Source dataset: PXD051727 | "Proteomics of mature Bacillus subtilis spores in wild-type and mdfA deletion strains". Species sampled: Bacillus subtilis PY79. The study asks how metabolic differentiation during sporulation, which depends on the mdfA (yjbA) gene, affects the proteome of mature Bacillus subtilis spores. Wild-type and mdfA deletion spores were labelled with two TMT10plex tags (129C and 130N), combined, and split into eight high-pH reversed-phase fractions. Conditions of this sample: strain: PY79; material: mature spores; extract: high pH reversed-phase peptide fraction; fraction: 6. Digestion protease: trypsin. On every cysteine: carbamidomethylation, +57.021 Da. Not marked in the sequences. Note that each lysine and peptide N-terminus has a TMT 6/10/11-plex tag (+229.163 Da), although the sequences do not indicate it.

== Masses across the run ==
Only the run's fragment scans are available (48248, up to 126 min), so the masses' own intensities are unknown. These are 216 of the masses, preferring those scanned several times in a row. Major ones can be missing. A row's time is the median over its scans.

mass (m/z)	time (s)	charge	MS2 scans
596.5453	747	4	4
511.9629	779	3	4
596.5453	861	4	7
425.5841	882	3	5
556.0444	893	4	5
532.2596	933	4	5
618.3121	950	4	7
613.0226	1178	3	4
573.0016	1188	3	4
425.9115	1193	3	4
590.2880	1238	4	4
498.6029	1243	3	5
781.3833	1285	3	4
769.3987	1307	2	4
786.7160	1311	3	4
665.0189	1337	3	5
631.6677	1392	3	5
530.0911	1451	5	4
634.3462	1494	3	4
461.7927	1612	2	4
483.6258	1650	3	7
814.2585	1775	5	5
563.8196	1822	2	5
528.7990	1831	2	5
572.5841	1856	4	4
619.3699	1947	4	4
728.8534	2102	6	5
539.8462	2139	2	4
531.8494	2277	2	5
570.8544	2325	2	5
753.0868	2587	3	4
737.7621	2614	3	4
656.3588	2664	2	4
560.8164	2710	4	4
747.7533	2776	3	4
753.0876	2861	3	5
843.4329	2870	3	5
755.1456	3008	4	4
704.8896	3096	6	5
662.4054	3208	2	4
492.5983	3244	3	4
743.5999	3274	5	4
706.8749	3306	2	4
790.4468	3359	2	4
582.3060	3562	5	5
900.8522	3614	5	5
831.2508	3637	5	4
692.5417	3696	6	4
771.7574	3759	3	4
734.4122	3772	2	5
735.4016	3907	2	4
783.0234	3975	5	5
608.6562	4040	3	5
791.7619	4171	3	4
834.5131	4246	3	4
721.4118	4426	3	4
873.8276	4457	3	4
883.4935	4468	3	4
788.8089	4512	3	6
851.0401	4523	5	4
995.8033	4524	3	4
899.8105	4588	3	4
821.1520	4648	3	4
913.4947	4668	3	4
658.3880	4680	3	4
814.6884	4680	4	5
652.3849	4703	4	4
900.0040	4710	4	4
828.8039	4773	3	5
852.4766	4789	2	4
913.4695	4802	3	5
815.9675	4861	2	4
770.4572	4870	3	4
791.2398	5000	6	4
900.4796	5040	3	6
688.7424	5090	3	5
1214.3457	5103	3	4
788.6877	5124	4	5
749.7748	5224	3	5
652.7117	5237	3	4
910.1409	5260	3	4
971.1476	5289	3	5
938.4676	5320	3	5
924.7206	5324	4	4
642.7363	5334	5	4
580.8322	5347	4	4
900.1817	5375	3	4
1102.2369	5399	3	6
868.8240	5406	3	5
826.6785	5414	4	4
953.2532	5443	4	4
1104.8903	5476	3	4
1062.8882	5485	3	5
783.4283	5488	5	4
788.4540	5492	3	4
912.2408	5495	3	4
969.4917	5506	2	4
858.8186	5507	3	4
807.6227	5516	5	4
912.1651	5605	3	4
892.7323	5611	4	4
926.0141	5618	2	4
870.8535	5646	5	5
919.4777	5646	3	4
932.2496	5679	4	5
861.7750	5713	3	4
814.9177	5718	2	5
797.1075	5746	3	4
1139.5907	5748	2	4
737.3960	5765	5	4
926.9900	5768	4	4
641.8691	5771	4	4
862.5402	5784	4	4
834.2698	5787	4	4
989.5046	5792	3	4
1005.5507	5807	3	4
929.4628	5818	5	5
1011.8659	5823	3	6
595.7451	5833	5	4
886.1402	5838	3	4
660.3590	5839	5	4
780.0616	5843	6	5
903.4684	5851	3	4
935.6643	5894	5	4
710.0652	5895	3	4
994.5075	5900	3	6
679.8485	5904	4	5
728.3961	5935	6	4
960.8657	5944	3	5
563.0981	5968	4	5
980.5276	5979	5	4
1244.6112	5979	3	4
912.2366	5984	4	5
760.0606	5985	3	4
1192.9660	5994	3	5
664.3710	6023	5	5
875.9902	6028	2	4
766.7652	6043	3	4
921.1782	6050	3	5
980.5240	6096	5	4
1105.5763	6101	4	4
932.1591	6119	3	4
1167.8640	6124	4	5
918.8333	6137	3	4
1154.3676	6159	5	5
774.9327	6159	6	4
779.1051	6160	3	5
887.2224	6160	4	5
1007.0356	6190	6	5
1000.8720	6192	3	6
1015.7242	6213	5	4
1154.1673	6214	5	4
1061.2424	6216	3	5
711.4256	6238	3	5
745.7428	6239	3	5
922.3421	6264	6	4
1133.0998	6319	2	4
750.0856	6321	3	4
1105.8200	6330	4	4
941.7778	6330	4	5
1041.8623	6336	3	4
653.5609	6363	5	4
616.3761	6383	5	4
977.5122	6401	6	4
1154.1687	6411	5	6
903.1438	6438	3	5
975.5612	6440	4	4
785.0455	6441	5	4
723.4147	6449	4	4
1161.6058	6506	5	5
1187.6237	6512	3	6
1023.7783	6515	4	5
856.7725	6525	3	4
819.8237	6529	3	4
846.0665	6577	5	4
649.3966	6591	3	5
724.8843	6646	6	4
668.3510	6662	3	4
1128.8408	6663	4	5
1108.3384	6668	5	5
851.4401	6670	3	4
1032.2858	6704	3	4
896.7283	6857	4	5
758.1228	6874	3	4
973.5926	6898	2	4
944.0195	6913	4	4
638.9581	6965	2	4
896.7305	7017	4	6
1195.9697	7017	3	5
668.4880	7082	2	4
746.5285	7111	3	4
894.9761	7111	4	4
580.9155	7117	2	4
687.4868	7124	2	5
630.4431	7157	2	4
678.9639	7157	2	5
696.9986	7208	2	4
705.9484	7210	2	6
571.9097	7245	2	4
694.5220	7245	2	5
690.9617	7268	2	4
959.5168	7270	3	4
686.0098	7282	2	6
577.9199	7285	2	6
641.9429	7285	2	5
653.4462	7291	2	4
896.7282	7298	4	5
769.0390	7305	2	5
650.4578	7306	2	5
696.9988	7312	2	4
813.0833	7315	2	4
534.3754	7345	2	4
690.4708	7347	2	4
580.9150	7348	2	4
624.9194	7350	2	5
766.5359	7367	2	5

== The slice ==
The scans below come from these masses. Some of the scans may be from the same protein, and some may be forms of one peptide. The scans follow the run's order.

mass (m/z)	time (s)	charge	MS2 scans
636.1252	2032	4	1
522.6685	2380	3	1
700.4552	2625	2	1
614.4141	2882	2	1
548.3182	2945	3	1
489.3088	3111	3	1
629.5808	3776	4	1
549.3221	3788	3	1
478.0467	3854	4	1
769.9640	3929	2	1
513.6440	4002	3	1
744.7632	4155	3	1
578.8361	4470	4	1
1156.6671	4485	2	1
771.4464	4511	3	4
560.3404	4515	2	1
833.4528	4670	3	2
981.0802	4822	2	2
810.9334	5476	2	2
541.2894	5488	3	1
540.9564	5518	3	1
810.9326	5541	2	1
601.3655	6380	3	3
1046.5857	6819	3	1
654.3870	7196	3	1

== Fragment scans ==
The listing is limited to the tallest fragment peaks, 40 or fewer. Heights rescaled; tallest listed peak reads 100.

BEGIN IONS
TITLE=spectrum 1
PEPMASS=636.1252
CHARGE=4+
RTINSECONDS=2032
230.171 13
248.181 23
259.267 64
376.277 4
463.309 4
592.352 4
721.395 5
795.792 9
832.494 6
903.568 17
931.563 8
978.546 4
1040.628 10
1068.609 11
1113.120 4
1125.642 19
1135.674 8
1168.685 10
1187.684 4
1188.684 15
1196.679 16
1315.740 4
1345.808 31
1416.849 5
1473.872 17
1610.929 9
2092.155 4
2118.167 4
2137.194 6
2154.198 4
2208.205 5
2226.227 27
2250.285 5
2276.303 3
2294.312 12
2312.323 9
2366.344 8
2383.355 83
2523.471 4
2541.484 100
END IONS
Sequence: GPIAKFFDEEKQ[+0.9840]SK
How sure: 50%
Alternatives: GPIAKFFDEEKQSK picked at isotope +1 [5%]
The extra dalton could be deamidation or an isotope peak.
Peak labels for the leading candidate:
376.277	y(1)
463.309	y(2)
592.352	y(3)
978.546	y(10)-H2O^2+
2541.484	precursor
230.171	cleaved tag

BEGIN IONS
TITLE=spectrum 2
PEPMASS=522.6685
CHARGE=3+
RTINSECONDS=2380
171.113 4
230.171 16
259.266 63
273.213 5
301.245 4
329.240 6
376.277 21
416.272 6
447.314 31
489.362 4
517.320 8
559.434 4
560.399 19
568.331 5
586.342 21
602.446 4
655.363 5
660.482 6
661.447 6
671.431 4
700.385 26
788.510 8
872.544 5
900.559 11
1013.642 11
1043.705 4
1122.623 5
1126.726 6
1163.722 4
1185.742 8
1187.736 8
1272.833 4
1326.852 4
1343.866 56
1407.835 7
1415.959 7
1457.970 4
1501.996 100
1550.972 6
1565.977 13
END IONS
Sequence: KTM[+15.9949]ELIK
How sure: 90%
Alternatives: none
Peak labels:
376.277	y(1)
489.362	y(2)
602.446	y(3)
900.559	b(4)-CH4SO
1013.642	b(5)-CH4SO
1126.726	b(6)-CH4SO
559.434	a(1)
660.482	a(2)
230.171	cleaved tag

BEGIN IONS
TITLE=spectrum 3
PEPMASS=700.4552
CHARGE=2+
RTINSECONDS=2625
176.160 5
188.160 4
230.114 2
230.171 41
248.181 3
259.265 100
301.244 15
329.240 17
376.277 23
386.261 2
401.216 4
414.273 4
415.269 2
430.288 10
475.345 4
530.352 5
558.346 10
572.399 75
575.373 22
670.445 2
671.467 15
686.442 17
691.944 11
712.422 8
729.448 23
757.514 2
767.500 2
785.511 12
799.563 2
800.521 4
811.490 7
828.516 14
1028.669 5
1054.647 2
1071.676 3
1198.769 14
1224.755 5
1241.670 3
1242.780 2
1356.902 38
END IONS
Sequence: none found

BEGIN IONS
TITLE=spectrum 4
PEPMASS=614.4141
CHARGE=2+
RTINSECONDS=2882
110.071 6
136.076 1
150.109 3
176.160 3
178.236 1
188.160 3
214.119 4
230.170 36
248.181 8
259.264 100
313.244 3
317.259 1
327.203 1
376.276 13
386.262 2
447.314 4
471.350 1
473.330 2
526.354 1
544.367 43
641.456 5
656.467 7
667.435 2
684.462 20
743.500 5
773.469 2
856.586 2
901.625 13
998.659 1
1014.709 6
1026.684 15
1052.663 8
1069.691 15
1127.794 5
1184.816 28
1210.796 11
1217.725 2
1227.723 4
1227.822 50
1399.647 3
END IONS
Sequence: unidentified

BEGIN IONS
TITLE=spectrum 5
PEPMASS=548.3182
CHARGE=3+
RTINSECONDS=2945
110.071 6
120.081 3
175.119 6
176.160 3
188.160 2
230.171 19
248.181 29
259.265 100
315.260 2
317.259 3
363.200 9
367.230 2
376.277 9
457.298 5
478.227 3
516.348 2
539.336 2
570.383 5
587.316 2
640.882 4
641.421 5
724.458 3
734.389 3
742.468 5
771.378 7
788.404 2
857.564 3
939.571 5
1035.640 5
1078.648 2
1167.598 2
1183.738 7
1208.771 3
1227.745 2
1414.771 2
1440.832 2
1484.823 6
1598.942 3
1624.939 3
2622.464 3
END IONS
Sequence: GGLIATLPGRDTSR
How sure: 99%
Alternatives: none
Peak labels:
175.119	y(1)
363.200	y(3)
478.227	y(4)
788.404	y(7)
457.298	b(3)
570.383	b(4)
641.421	b(5)
742.468	b(6)
640.882	b(11)^2+
771.378	y(7)-NH3
724.458	b(6)-H2O
230.171	cleaved tag

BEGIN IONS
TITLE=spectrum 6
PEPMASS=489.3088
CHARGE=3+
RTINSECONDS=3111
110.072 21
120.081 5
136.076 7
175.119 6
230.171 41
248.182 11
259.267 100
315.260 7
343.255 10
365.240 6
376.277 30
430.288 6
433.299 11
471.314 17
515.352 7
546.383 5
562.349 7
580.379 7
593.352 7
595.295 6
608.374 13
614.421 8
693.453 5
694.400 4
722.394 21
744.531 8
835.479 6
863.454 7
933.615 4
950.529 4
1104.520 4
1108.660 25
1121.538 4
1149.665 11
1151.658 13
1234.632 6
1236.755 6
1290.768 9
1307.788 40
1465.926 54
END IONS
Sequence: LSYEIVRK
How sure: 99%
Alternatives: none
Peak labels:
376.277	y(1)
744.531	y(4)
343.255	b(1)
430.288	b(2)
593.352	b(3)
722.394	b(4)
835.479	b(5)
515.352	y(2)-NH3
614.421	y(3)-NH3
315.260	a(1)
694.400	a(4)
1465.926	precursor
136.076	immonium Y
230.171	cleaved tag

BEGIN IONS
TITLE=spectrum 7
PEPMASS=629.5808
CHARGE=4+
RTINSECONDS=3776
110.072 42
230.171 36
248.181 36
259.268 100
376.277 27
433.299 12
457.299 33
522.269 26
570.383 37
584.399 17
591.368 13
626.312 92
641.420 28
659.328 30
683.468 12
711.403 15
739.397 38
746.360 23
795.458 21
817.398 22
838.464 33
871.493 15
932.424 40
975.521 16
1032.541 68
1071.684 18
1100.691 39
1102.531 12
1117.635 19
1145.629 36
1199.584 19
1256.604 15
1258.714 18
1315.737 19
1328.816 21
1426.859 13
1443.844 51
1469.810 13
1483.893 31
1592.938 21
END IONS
Sequence: SGHDIVHGLIGPGIDASHAFER picked at isotope +1
How sure: 99%
Alternatives: none
Peak labels:
522.269	y(4)
659.328	y(5)
746.360	y(6)
817.398	y(7)
932.424	y(8)
1102.531	y(10)
1199.584	y(11)
1256.604	y(12)
626.312	b(4)
739.397	b(5)
838.464	b(6)
975.521	b(7)
1032.541	b(8)
1145.629	b(9)
1258.714	b(10)
1315.737	b(11)
1469.810	b(13)
711.403	a(5)
1117.635	a(9)
110.072	immonium H
230.171	cleaved tag

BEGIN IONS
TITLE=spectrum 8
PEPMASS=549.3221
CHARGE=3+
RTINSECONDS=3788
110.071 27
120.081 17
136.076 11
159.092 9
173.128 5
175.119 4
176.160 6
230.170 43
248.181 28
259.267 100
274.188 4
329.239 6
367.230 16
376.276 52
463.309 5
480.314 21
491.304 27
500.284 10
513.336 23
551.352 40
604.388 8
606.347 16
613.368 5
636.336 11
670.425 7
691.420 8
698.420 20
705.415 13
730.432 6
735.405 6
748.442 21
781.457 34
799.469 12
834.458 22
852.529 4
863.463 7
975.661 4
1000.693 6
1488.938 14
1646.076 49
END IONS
Sequence: HLAFTVGSLDK
How sure: 90%
Alternatives: none
Peak labels:
376.276	y(1)
491.304	y(2)
604.388	y(3)
691.420	y(4)
748.442	y(5)
367.230	b(1)
480.314	b(2)
551.352	b(3)
698.420	b(4)
799.469	b(5)
730.432	y(5)-H2O
781.457	b(5)-H2O
670.425	a(4)
110.071	immonium H
120.081	immonium F
230.170	cleaved tag

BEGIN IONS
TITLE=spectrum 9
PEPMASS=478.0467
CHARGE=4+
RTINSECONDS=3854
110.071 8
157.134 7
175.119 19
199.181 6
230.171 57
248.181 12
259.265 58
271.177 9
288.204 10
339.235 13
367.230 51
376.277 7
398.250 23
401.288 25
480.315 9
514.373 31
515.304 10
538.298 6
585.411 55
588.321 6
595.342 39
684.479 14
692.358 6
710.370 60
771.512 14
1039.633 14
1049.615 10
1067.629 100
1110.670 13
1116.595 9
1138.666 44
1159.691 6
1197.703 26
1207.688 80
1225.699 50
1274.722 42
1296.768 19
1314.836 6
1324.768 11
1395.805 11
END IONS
Sequence: HLDDKASVALLLR
How sure: 99%
Alternatives: none
Peak labels:
175.119	y(1)
288.204	y(2)
401.288	y(3)
514.373	y(4)
585.411	y(5)
684.479	y(6)
771.512	y(7)
1314.836	y(10)
367.230	b(1)
480.315	b(2)
595.342	b(3)
710.370	b(4)
1067.629	b(5)
1138.666	b(6)
1225.699	b(7)
1324.768	b(8)
1395.805	b(9)
271.177	y(2)-NH3
692.358	b(4)-H2O
1049.615	b(5)-H2O
1207.688	b(7)-H2O
339.235	a(1)
1039.633	a(5)
1110.670	a(6)
1197.703	a(7)
1296.768	a(8)
588.321	int(DDK)
110.071	immonium H
230.171	cleaved tag

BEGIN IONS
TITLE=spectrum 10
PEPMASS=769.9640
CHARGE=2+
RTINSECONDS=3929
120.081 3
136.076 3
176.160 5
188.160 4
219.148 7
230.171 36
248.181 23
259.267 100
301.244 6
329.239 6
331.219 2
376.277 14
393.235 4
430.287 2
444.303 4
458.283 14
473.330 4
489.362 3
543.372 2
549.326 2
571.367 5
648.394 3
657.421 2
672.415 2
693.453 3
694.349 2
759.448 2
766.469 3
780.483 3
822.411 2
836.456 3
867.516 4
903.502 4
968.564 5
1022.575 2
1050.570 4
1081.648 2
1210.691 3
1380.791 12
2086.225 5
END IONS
Sequence: VEITSSGFIK
How sure: 99%
Alternatives: none
Peak labels:
376.277	y(1)
489.362	y(2)
693.453	y(4)
780.483	y(5)
867.516	y(6)
968.564	y(7)
1081.648	y(8)
1210.691	y(9)
329.239	b(1)
458.283	b(2)
571.367	b(3)
672.415	b(4)
759.448	b(5)
903.502	b(7)
1050.570	b(8)
301.244	a(1)
430.287	a(2)
543.372	a(3)
1022.575	a(8)
120.081	immonium F
230.171	cleaved tag

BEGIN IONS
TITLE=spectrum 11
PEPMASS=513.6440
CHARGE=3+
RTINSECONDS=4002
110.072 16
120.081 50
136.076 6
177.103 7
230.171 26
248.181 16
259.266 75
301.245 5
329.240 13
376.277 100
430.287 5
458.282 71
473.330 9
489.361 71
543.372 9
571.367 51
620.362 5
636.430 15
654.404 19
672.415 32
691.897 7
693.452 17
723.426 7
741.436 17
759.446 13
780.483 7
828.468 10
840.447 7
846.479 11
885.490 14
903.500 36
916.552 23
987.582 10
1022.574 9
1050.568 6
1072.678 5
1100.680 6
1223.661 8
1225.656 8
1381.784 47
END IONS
The same neutral mass as scan 10, in a different charge state. Shared peaks include scan 10's b(4), b(5), b(7), b(8), y(1), y(2), y(4) and y(5).
Sequence: VEITSSGFIK
How sure: 99%
Alternatives: none
Peak labels:
376.277	y(1)
489.361	y(2)
636.430	y(3)
693.452	y(4)
780.483	y(5)
329.240	b(1)
458.282	b(2)
571.367	b(3)
672.415	b(4)
759.446	b(5)
846.479	b(6)
903.500	b(7)
1050.568	b(8)
654.404	b(4)-H2O
741.436	b(5)-H2O
828.468	b(6)-H2O
885.490	b(7)-H2O
301.245	a(1)
430.287	a(2)
543.372	a(3)
1022.574	a(8)
120.081	immonium F
230.171	cleaved tag

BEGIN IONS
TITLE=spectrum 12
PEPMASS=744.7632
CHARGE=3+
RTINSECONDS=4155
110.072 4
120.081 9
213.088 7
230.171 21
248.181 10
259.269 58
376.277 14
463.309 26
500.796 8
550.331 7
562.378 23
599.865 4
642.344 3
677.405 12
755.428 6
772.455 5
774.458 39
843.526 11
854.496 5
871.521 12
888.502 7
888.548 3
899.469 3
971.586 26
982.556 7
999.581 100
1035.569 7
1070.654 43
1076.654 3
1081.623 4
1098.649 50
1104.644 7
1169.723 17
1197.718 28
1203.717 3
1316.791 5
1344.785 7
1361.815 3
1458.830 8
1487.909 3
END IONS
Sequence: DRTGIVQVVFNPDVSK
How sure: 99%
Alternatives: none
Peak labels:
376.277	y(1)
463.309	y(2)
562.378	y(3)
677.405	y(4)
774.458	y(5)
888.502	y(6)
1035.569	y(7)
772.455	b(5)
871.521	b(6)
999.581	b(7)
1098.649	b(8)
1197.718	b(9)
1344.785	b(10)
1458.830	b(11)
642.344	b(4)-NH3
755.428	b(5)-NH3
854.496	b(6)-NH3
982.556	b(7)-NH3
1081.623	b(8)-NH3
843.526	a(6)
971.586	a(7)
1070.654	a(8)
1169.723	a(9)
1316.791	a(10)
213.088	int(PD)
120.081	immonium F
230.171	cleaved tag

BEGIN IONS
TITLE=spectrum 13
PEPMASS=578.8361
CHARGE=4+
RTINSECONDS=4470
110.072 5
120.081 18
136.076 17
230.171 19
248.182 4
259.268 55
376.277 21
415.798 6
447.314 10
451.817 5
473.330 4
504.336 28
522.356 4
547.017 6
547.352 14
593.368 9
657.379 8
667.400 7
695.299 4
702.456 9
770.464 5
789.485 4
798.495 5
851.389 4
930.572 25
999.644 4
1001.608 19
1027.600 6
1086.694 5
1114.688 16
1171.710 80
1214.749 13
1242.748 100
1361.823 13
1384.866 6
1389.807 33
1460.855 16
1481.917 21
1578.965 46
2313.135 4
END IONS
Sequence: KDIDALGAFAANYGAK
How sure: 99%
Alternatives: none
Peak labels:
376.277	y(1)
447.314	y(2)
504.336	y(3)
667.400	y(4)
702.456	b(2)
930.572	b(4)
1001.608	b(5)
1114.688	b(6)
1171.710	b(7)
1242.748	b(8)
1389.807	b(9)
1460.855	b(10)
1086.694	a(6)
1214.749	a(8)
1361.823	a(9)
120.081	immonium F
136.076	immonium Y
230.171	cleaved tag

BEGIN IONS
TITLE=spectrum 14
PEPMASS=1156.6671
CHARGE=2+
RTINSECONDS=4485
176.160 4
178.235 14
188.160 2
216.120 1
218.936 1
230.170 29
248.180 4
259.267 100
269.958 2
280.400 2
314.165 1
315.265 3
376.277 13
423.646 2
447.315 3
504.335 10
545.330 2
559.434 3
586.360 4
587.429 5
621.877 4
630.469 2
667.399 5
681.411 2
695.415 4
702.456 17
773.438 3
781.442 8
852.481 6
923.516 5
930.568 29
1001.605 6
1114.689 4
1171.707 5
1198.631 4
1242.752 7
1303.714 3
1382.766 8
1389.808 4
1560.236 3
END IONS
The same neutral mass as scan 13, in a different charge state and at about the same time. Shared peaks include scan 13's b(6), b(7), b(8), b(9), y(1), y(2), y(3) and y(4).
Sequence: KDIDALGAFAANYGAK
How sure: 99%
Alternatives: none
Peak labels:
376.277	y(1)
447.315	y(2)
504.335	y(3)
667.399	y(4)
781.442	y(5)
852.481	y(6)
923.516	y(7)
1382.766	y(12)
587.429	b(1)
702.456	b(2)
930.568	b(4)
1001.605	b(5)
1114.689	b(6)
1171.707	b(7)
1242.752	b(8)
621.877	b(8)^2+
1389.808	b(9)
695.415	b(9)^2+
559.434	a(1)
230.170	cleaved tag

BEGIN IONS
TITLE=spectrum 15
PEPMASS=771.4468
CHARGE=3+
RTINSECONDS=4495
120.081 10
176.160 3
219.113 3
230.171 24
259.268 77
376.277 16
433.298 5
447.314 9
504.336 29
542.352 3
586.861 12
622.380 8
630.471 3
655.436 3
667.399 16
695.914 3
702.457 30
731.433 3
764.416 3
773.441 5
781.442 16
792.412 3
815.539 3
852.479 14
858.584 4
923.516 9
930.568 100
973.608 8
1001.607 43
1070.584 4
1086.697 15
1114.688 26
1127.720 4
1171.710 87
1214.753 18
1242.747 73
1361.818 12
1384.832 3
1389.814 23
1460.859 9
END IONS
The same neutral mass as scan 14, in a different charge state and at about the same time. Shared peaks include scan 14's b(9), y(1), y(2), y(3), y(4), y(5), y(6) and y(7).
Sequence: KDIDALGAFAANYGAK
How sure: 99%
Alternatives: none
Peak labels:
376.277	y(1)
447.314	y(2)
504.336	y(3)
667.399	y(4)
781.442	y(5)
852.479	y(6)
923.516	y(7)
1070.584	y(8)
702.457	b(2)
815.539	b(3)
930.568	b(4)
1001.607	b(5)
1114.688	b(6)
1171.710	b(7)
1242.747	b(8)
1389.814	b(9)
1460.859	b(10)
764.416	y(5)-NH3
973.608	a(5)
1086.697	a(6)
1214.753	a(8)
1361.818	a(9)
219.113	int(AF)
120.081	immonium F
230.171	cleaved tag

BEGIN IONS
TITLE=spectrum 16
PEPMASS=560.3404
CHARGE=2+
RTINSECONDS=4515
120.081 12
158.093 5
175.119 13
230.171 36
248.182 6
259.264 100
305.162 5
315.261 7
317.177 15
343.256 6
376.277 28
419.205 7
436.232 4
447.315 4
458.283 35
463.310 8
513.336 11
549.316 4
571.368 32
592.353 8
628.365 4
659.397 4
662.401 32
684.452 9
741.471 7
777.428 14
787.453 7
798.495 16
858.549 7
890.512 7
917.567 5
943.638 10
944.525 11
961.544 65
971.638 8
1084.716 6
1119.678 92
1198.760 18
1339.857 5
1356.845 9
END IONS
Sequence: IDLIGGFR
How sure: 99%
Alternatives: none
Peak labels:
175.119	y(1)
436.232	y(4)
549.316	y(5)
662.401	y(6)
777.428	y(7)
343.256	b(1)
458.283	b(2)
571.368	b(3)
684.452	b(4)
741.471	b(5)
798.495	b(6)
158.093	y(1)-NH3
305.162	y(2)-NH3
419.205	y(4)-NH3
315.261	a(1)
1119.678	precursor
120.081	immonium F
230.171	cleaved tag

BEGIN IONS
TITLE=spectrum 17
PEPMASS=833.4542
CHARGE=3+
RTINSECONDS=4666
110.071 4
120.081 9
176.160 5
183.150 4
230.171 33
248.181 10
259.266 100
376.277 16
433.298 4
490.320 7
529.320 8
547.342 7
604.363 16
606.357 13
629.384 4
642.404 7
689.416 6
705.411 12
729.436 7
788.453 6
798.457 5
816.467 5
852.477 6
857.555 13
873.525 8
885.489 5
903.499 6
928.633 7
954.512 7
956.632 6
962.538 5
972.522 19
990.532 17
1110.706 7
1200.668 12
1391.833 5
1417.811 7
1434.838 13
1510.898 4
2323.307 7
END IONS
Sequence: IGELSSSSPIFINAM[+15.9949]TGGGGK picked at isotope +1
How sure: 98%
Alternatives: none
Peak labels:
376.277	y(1)
433.298	y(2)
490.320	y(3)
547.342	y(4)
604.363	y(5)
705.411	y(6)
529.320	b(3)
642.404	b(4)
729.436	b(5)
816.467	b(6)
903.499	b(7)
990.532	b(8)
1200.668	b(10)
788.453	y(7)-CH4SO
798.457	b(6)-H2O
885.489	b(7)-H2O
972.522	b(8)-H2O
962.538	a(8)
120.081	immonium F
230.171	cleaved tag

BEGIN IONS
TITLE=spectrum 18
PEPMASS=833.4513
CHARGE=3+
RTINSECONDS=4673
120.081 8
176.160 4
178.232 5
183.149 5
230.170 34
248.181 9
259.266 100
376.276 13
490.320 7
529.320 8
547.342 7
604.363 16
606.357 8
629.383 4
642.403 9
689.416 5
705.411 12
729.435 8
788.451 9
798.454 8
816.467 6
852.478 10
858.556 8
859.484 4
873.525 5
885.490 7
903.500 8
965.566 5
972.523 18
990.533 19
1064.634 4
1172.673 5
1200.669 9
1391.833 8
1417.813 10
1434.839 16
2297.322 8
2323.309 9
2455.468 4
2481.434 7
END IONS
Sequence: IGELSSSSPIFINAM[+15.9949]TGGGGK picked at isotope +1
How sure: 95%
Alternatives: none
Peak labels:
376.276	y(1)
490.320	y(3)
547.342	y(4)
604.363	y(5)
705.411	y(6)
529.320	b(3)
642.403	b(4)
729.435	b(5)
816.467	b(6)
903.500	b(7)
990.533	b(8)
1200.669	b(10)
788.451	y(7)-CH4SO
859.484	y(8)-CH4SO
798.454	b(6)-H2O
885.490	b(7)-H2O
972.523	b(8)-H2O
1172.673	a(10)
120.081	immonium F
230.170	cleaved tag

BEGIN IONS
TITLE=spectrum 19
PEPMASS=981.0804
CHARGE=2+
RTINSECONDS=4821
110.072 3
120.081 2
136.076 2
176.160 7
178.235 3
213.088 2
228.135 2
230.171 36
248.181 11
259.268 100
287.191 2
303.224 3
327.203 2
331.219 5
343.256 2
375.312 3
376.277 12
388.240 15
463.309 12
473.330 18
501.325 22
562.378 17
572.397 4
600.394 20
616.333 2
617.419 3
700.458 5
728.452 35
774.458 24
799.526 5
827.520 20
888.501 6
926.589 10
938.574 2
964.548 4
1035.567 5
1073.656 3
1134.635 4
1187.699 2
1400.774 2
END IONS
Compared with scan 12, this peptide measures about 271.12 Da lighter. The peaks in common include that scan's y(1), y(2), y(3), y(5), y(6) and y(7). Moved by the same mass: scan 12's b(5) to 501.325 (b(3) here), b(6) to 600.394 (b(4) here), b(7) to 728.452 (b(5) here), b(8) to 827.520 (b(6) here), b(9) to 926.589 (b(7) here).
Sequence: TGIVQVVFNPDVSK
How sure: 99%
Alternatives: none
Peak labels:
376.277	y(1)
463.309	y(2)
562.378	y(3)
774.458	y(5)
888.501	y(6)
1035.567	y(7)
1134.635	y(8)
331.219	b(1)
388.240	b(2)
501.325	b(3)
600.394	b(4)
728.452	b(5)
827.520	b(6)
926.589	b(7)
1073.656	b(8)
1187.699	b(9)
303.224	a(1)
473.330	a(3)
572.397	a(4)
700.458	a(5)
799.526	a(6)
213.088	int(PD)
228.135	int(VQ)
327.203	int(VQV)
120.081	immonium F
230.171	cleaved tag

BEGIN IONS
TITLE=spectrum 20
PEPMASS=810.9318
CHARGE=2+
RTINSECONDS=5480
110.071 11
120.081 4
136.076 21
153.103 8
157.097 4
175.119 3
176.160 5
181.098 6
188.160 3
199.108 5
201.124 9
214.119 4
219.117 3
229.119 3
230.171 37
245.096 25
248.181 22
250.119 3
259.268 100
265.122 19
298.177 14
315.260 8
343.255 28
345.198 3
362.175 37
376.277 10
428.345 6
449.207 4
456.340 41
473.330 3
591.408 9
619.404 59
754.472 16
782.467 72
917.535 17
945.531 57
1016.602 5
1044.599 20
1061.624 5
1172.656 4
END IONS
Sequence: LLYYYVQSPM[+15.9949]V
How sure: 99%
Alternatives: none
Peak labels:
265.122	y(2)
362.175	y(3)
449.207	y(4)
343.255	b(1)
456.340	b(2)
619.404	b(3)
782.467	b(4)
945.531	b(5)
1044.599	b(6)
1172.656	b(7)
201.124	y(2)-CH4SO
298.177	y(3)-CH4SO
315.260	a(1)
428.345	a(2)
591.408	a(3)
754.472	a(4)
917.535	a(5)
1016.602	a(6)
245.096	int(PM[+15.9949])
136.076	immonium Y
230.171	cleaved tag

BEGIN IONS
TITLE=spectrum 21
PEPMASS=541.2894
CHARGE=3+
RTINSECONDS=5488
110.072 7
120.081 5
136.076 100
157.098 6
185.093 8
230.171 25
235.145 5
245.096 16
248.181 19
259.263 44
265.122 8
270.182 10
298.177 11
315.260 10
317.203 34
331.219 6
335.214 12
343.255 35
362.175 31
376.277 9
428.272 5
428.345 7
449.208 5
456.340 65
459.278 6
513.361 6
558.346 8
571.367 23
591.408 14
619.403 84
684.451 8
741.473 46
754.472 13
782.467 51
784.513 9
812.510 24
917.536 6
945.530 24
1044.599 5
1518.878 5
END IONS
Sequence: LLYYYVQSPM[+15.9949]V picked at isotope +1
How sure: 98%
Alternatives: none
Peak labels:
265.122	y(2)
362.175	y(3)
449.208	y(4)
343.255	b(1)
456.340	b(2)
619.403	b(3)
782.467	b(4)
945.530	b(5)
1044.599	b(6)
298.177	y(3)-CH4SO
315.260	a(1)
428.345	a(2)
591.408	a(3)
754.472	a(4)
917.536	a(5)
157.098	int(SP-CO)
185.093	int(SP)
245.096	int(PM[+15.9949])
136.076	immonium Y
230.171	cleaved tag

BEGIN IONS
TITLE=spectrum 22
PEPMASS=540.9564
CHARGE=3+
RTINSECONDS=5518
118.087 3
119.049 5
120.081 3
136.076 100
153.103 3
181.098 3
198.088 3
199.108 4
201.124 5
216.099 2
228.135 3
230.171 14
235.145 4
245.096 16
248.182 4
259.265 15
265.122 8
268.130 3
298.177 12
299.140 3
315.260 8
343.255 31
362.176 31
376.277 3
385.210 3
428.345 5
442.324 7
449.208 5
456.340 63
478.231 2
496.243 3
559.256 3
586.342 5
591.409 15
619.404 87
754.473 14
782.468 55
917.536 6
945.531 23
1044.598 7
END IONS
The same neutral mass as scan 20, at another charge. The peaks in common include that scan's b(2), b(3), b(4), b(5), b(6), y(2), y(3) and y(4).
Sequence: LLYYYVQSPM[+15.9949]V
How sure: 99%
Alternatives: none
Peak labels:
118.087	y(1)
265.122	y(2)
362.176	y(3)
449.208	y(4)
343.255	b(1)
456.340	b(2)
619.404	b(3)
782.468	b(4)
945.531	b(5)
1044.598	b(6)
201.124	y(2)-CH4SO
298.177	y(3)-CH4SO
385.210	y(4)-CH4SO
559.256	y(5)-H2O
315.260	a(1)
428.345	a(2)
591.409	a(3)
754.473	a(4)
917.536	a(5)
198.088	int(QS-H2O)
216.099	int(QS)
228.135	int(VQ)
245.096	int(PM[+15.9949])
478.231	int(YVQS)
136.076	immonium Y
230.171	cleaved tag

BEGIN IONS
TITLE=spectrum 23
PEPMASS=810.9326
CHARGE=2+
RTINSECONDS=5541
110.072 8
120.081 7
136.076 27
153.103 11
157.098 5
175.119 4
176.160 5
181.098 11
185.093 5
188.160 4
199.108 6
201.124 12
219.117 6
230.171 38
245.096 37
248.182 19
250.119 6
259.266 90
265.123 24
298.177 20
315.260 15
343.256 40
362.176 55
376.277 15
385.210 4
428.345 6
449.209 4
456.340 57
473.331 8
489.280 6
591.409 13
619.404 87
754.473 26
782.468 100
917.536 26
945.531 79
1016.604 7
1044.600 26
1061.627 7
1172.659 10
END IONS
Same precursor as scan 20. Shared peaks include that scan's b(3), b(4), b(5), b(6), b(7), y(2), y(3) and y(4).
Sequence: LLYYYVQSPM[+15.9949]V
How sure: 99%
Alternatives: none
Peak labels:
265.123	y(2)
362.176	y(3)
449.209	y(4)
343.256	b(1)
456.340	b(2)
619.404	b(3)
782.468	b(4)
945.531	b(5)
1044.600	b(6)
1172.659	b(7)
201.124	y(2)-CH4SO
298.177	y(3)-CH4SO
385.210	y(4)-CH4SO
315.260	a(1)
428.345	a(2)
591.409	a(3)
754.473	a(4)
917.536	a(5)
1016.604	a(6)
157.098	int(SP-CO)
185.093	int(SP)
245.096	int(PM[+15.9949])
136.076	immonium Y
230.171	cleaved tag

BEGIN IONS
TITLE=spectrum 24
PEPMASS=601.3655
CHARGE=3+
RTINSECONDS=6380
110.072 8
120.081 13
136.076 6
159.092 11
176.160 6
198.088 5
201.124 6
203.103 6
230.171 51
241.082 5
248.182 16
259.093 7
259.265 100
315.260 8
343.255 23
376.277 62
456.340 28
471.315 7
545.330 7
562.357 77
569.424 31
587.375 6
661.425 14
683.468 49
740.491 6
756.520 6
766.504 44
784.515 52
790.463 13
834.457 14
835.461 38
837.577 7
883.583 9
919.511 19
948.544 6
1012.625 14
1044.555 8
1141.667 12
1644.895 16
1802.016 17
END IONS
Sequence: LLLNTVEEVWK
How sure: 99%
Alternatives: none
Peak labels:
376.277	y(1)
562.357	y(2)
661.425	y(3)
790.463	y(4)
919.511	y(5)
343.255	b(1)
456.340	b(2)
569.424	b(3)
683.468	b(4)
784.515	b(5)
883.583	b(6)
1012.625	b(7)
1141.667	b(8)
545.330	y(2)-NH3
766.504	b(5)-H2O
315.260	a(1)
756.520	a(5)
201.124	int(TV)
241.082	int(EE-H2O)
259.093	int(EE)
159.092	immonium W
230.171	cleaved tag

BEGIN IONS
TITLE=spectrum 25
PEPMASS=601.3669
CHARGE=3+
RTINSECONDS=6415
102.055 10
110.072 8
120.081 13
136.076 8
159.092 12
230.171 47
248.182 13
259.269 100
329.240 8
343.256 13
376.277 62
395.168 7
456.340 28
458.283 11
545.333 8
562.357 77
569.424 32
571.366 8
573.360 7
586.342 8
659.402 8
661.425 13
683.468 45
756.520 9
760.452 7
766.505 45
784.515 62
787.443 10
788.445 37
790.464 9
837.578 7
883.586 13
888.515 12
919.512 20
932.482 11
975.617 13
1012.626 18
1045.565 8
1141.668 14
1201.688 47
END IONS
The same precursor as scan 24. The peaks in common include scan 24's b(6), b(7), b(8), y(1), y(2), y(3), y(4) and y(5).
Sequence: LLLNTVEEVWK
How sure: 99%
Alternatives: none
Peak labels:
376.277	y(1)
562.357	y(2)
661.425	y(3)
790.464	y(4)
919.512	y(5)
343.256	b(1)
456.340	b(2)
569.424	b(3)
683.468	b(4)
784.515	b(5)
883.586	b(6)
1012.626	b(7)
1141.668	b(8)
545.333	y(2)-NH3
766.505	b(5)-H2O
756.520	a(5)
102.055	immonium E
159.092	immonium W
230.171	cleaved tag

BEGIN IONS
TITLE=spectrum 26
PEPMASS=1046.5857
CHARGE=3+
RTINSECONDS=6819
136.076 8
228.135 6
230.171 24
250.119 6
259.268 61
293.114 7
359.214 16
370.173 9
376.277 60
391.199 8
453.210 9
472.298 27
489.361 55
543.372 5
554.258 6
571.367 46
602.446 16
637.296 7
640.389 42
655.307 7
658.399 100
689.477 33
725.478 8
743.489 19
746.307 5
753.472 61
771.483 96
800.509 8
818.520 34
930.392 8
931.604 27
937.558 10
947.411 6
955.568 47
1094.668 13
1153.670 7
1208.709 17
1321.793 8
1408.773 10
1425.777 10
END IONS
Sequence: ELVSIPSPTGNTYEVINYIESLLK
How sure: 99%
Alternatives: none
Peak labels:
376.277	y(1)
489.361	y(2)
602.446	y(3)
689.477	y(4)
818.520	y(5)
931.604	y(6)
1094.668	y(7)
1208.709	y(8)
1321.793	y(9)
359.214	b(1)
472.298	b(2)
571.367	b(3)
658.399	b(4)
771.483	b(5)
955.568	b(7)
1153.670	b(9)
1425.777	b(12)
800.509	y(5)-H2O
640.389	b(4)-H2O
753.472	b(5)-H2O
937.558	b(7)-H2O
543.372	a(3)
743.489	a(5)
228.135	int(IN)
293.114	int(YE)
370.173	int(PTGN)
391.199	int(INY)
554.258	int(PSPTGN)
136.076	immonium Y
230.171	cleaved tag

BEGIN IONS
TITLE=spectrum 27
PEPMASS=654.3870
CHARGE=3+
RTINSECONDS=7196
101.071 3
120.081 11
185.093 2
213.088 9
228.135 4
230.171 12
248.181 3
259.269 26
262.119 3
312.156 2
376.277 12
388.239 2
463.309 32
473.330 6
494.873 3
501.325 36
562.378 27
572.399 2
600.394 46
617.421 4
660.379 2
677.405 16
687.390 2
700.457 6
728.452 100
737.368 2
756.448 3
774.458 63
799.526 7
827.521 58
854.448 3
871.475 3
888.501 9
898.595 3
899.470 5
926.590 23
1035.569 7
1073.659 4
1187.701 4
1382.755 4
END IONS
The same neutral mass as scan 19, in a different charge state, but 40 min later. Shared peaks include that scan's b(8), b(9), y(1), y(2), y(3), y(5), y(6) and y(7).
Sequence: TGIVQVVFNPDVSK
How sure: 99%
Alternatives: none
Peak labels:
376.277	y(1)
463.309	y(2)
562.378	y(3)
677.405	y(4)
774.458	y(5)
888.501	y(6)
1035.569	y(7)
388.239	b(2)
501.325	b(3)
600.394	b(4)
728.452	b(5)
827.521	b(6)
926.590	b(7)
1073.659	b(8)
1187.701	b(9)
660.379	y(4)-NH3
756.448	y(5)-H2O
871.475	y(6)-NH3
1382.755	b(11)-NH3
473.330	a(3)
572.399	a(4)
700.457	a(5)
799.526	a(6)
898.595	a(7)
185.093	int(PD-CO)
213.088	int(PD)
228.135	int(VQ)
262.119	int(FN)
312.156	int(PDV)
101.071	immonium Q
120.081	immonium F
230.171	cleaved tag

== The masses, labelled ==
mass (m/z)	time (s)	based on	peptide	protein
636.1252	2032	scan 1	GPIAKFFDEEKQ[+0.9840]SK (uncertain)	aspS, if the peptide is right
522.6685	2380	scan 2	KTM[+15.9949]ELIK	yhfE
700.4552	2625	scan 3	not assigned	-
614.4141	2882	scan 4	not assigned	-
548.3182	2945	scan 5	GGLIATLPGRDTSR	yhfE
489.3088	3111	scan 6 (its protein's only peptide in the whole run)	LSYEIVRK	fni (rests on one peptide)
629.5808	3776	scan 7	SGHDIVHGLIGPGIDASHAFER picked at isotope +1	yhfE
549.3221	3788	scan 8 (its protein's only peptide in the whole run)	HLAFTVGSLDK	ywkD (rests on one peptide)
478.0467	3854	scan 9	HLDDKASVALLLR	yhfE
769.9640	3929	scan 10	VEITSSGFIK	yhfE
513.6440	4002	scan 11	VEITSSGFIK	yhfE
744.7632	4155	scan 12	DRTGIVQVVFNPDVSK	aspS
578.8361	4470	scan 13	KDIDALGAFAANYGAK	aspS
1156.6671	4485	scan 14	KDIDALGAFAANYGAK	aspS
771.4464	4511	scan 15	KDIDALGAFAANYGAK	aspS
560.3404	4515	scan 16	IDLIGGFR	yhfE
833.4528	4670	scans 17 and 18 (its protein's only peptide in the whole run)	IGELSSSSPIFINAM[+15.9949]TGGGGK picked at isotope +1	fni (rests on one peptide)
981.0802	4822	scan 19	TGIVQVVFNPDVSK	aspS
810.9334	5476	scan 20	LLYYYVQSPM[+15.9949]V	yhfE
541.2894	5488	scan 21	LLYYYVQSPM[+15.9949]V picked at isotope +1	yhfE
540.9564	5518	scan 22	LLYYYVQSPM[+15.9949]V	yhfE
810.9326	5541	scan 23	LLYYYVQSPM[+15.9949]V	yhfE
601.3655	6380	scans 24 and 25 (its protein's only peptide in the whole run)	LLLNTVEEVWK	ycgL (rests on one peptide)
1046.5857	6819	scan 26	ELVSIPSPTGNTYEVINYIESLLK	yhfE
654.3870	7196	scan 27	TGIVQVVFNPDVSK	aspS

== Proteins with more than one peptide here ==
- Scans 2, 5, 7, 9, 10, 11, 16, 20, 21, 22, 23 and 26: 8 peptides of Putative aminopeptidase YhfE (yhfE, O07603). These scans cover residues 6-36, 48-61, 87-94, 171-180, 183-195, 303-324 and 336-346 of its 346 residues.
- Scans 6, 17 and 18: 2 peptides of Isopentenyl-diphosphate delta-isomerase (fni, P50740). These scans cover residues 49-69 and 105-112 of its 349 residues.
- Scans 12, 13, 14, 15, 19 and 27: 3 peptides of Aspartate--tRNA(Asp/Asn) ligase (aspS, O32038). These scans cover residues 42-57 and 339-354 of its 592 residues. Scan 1 may belong here too.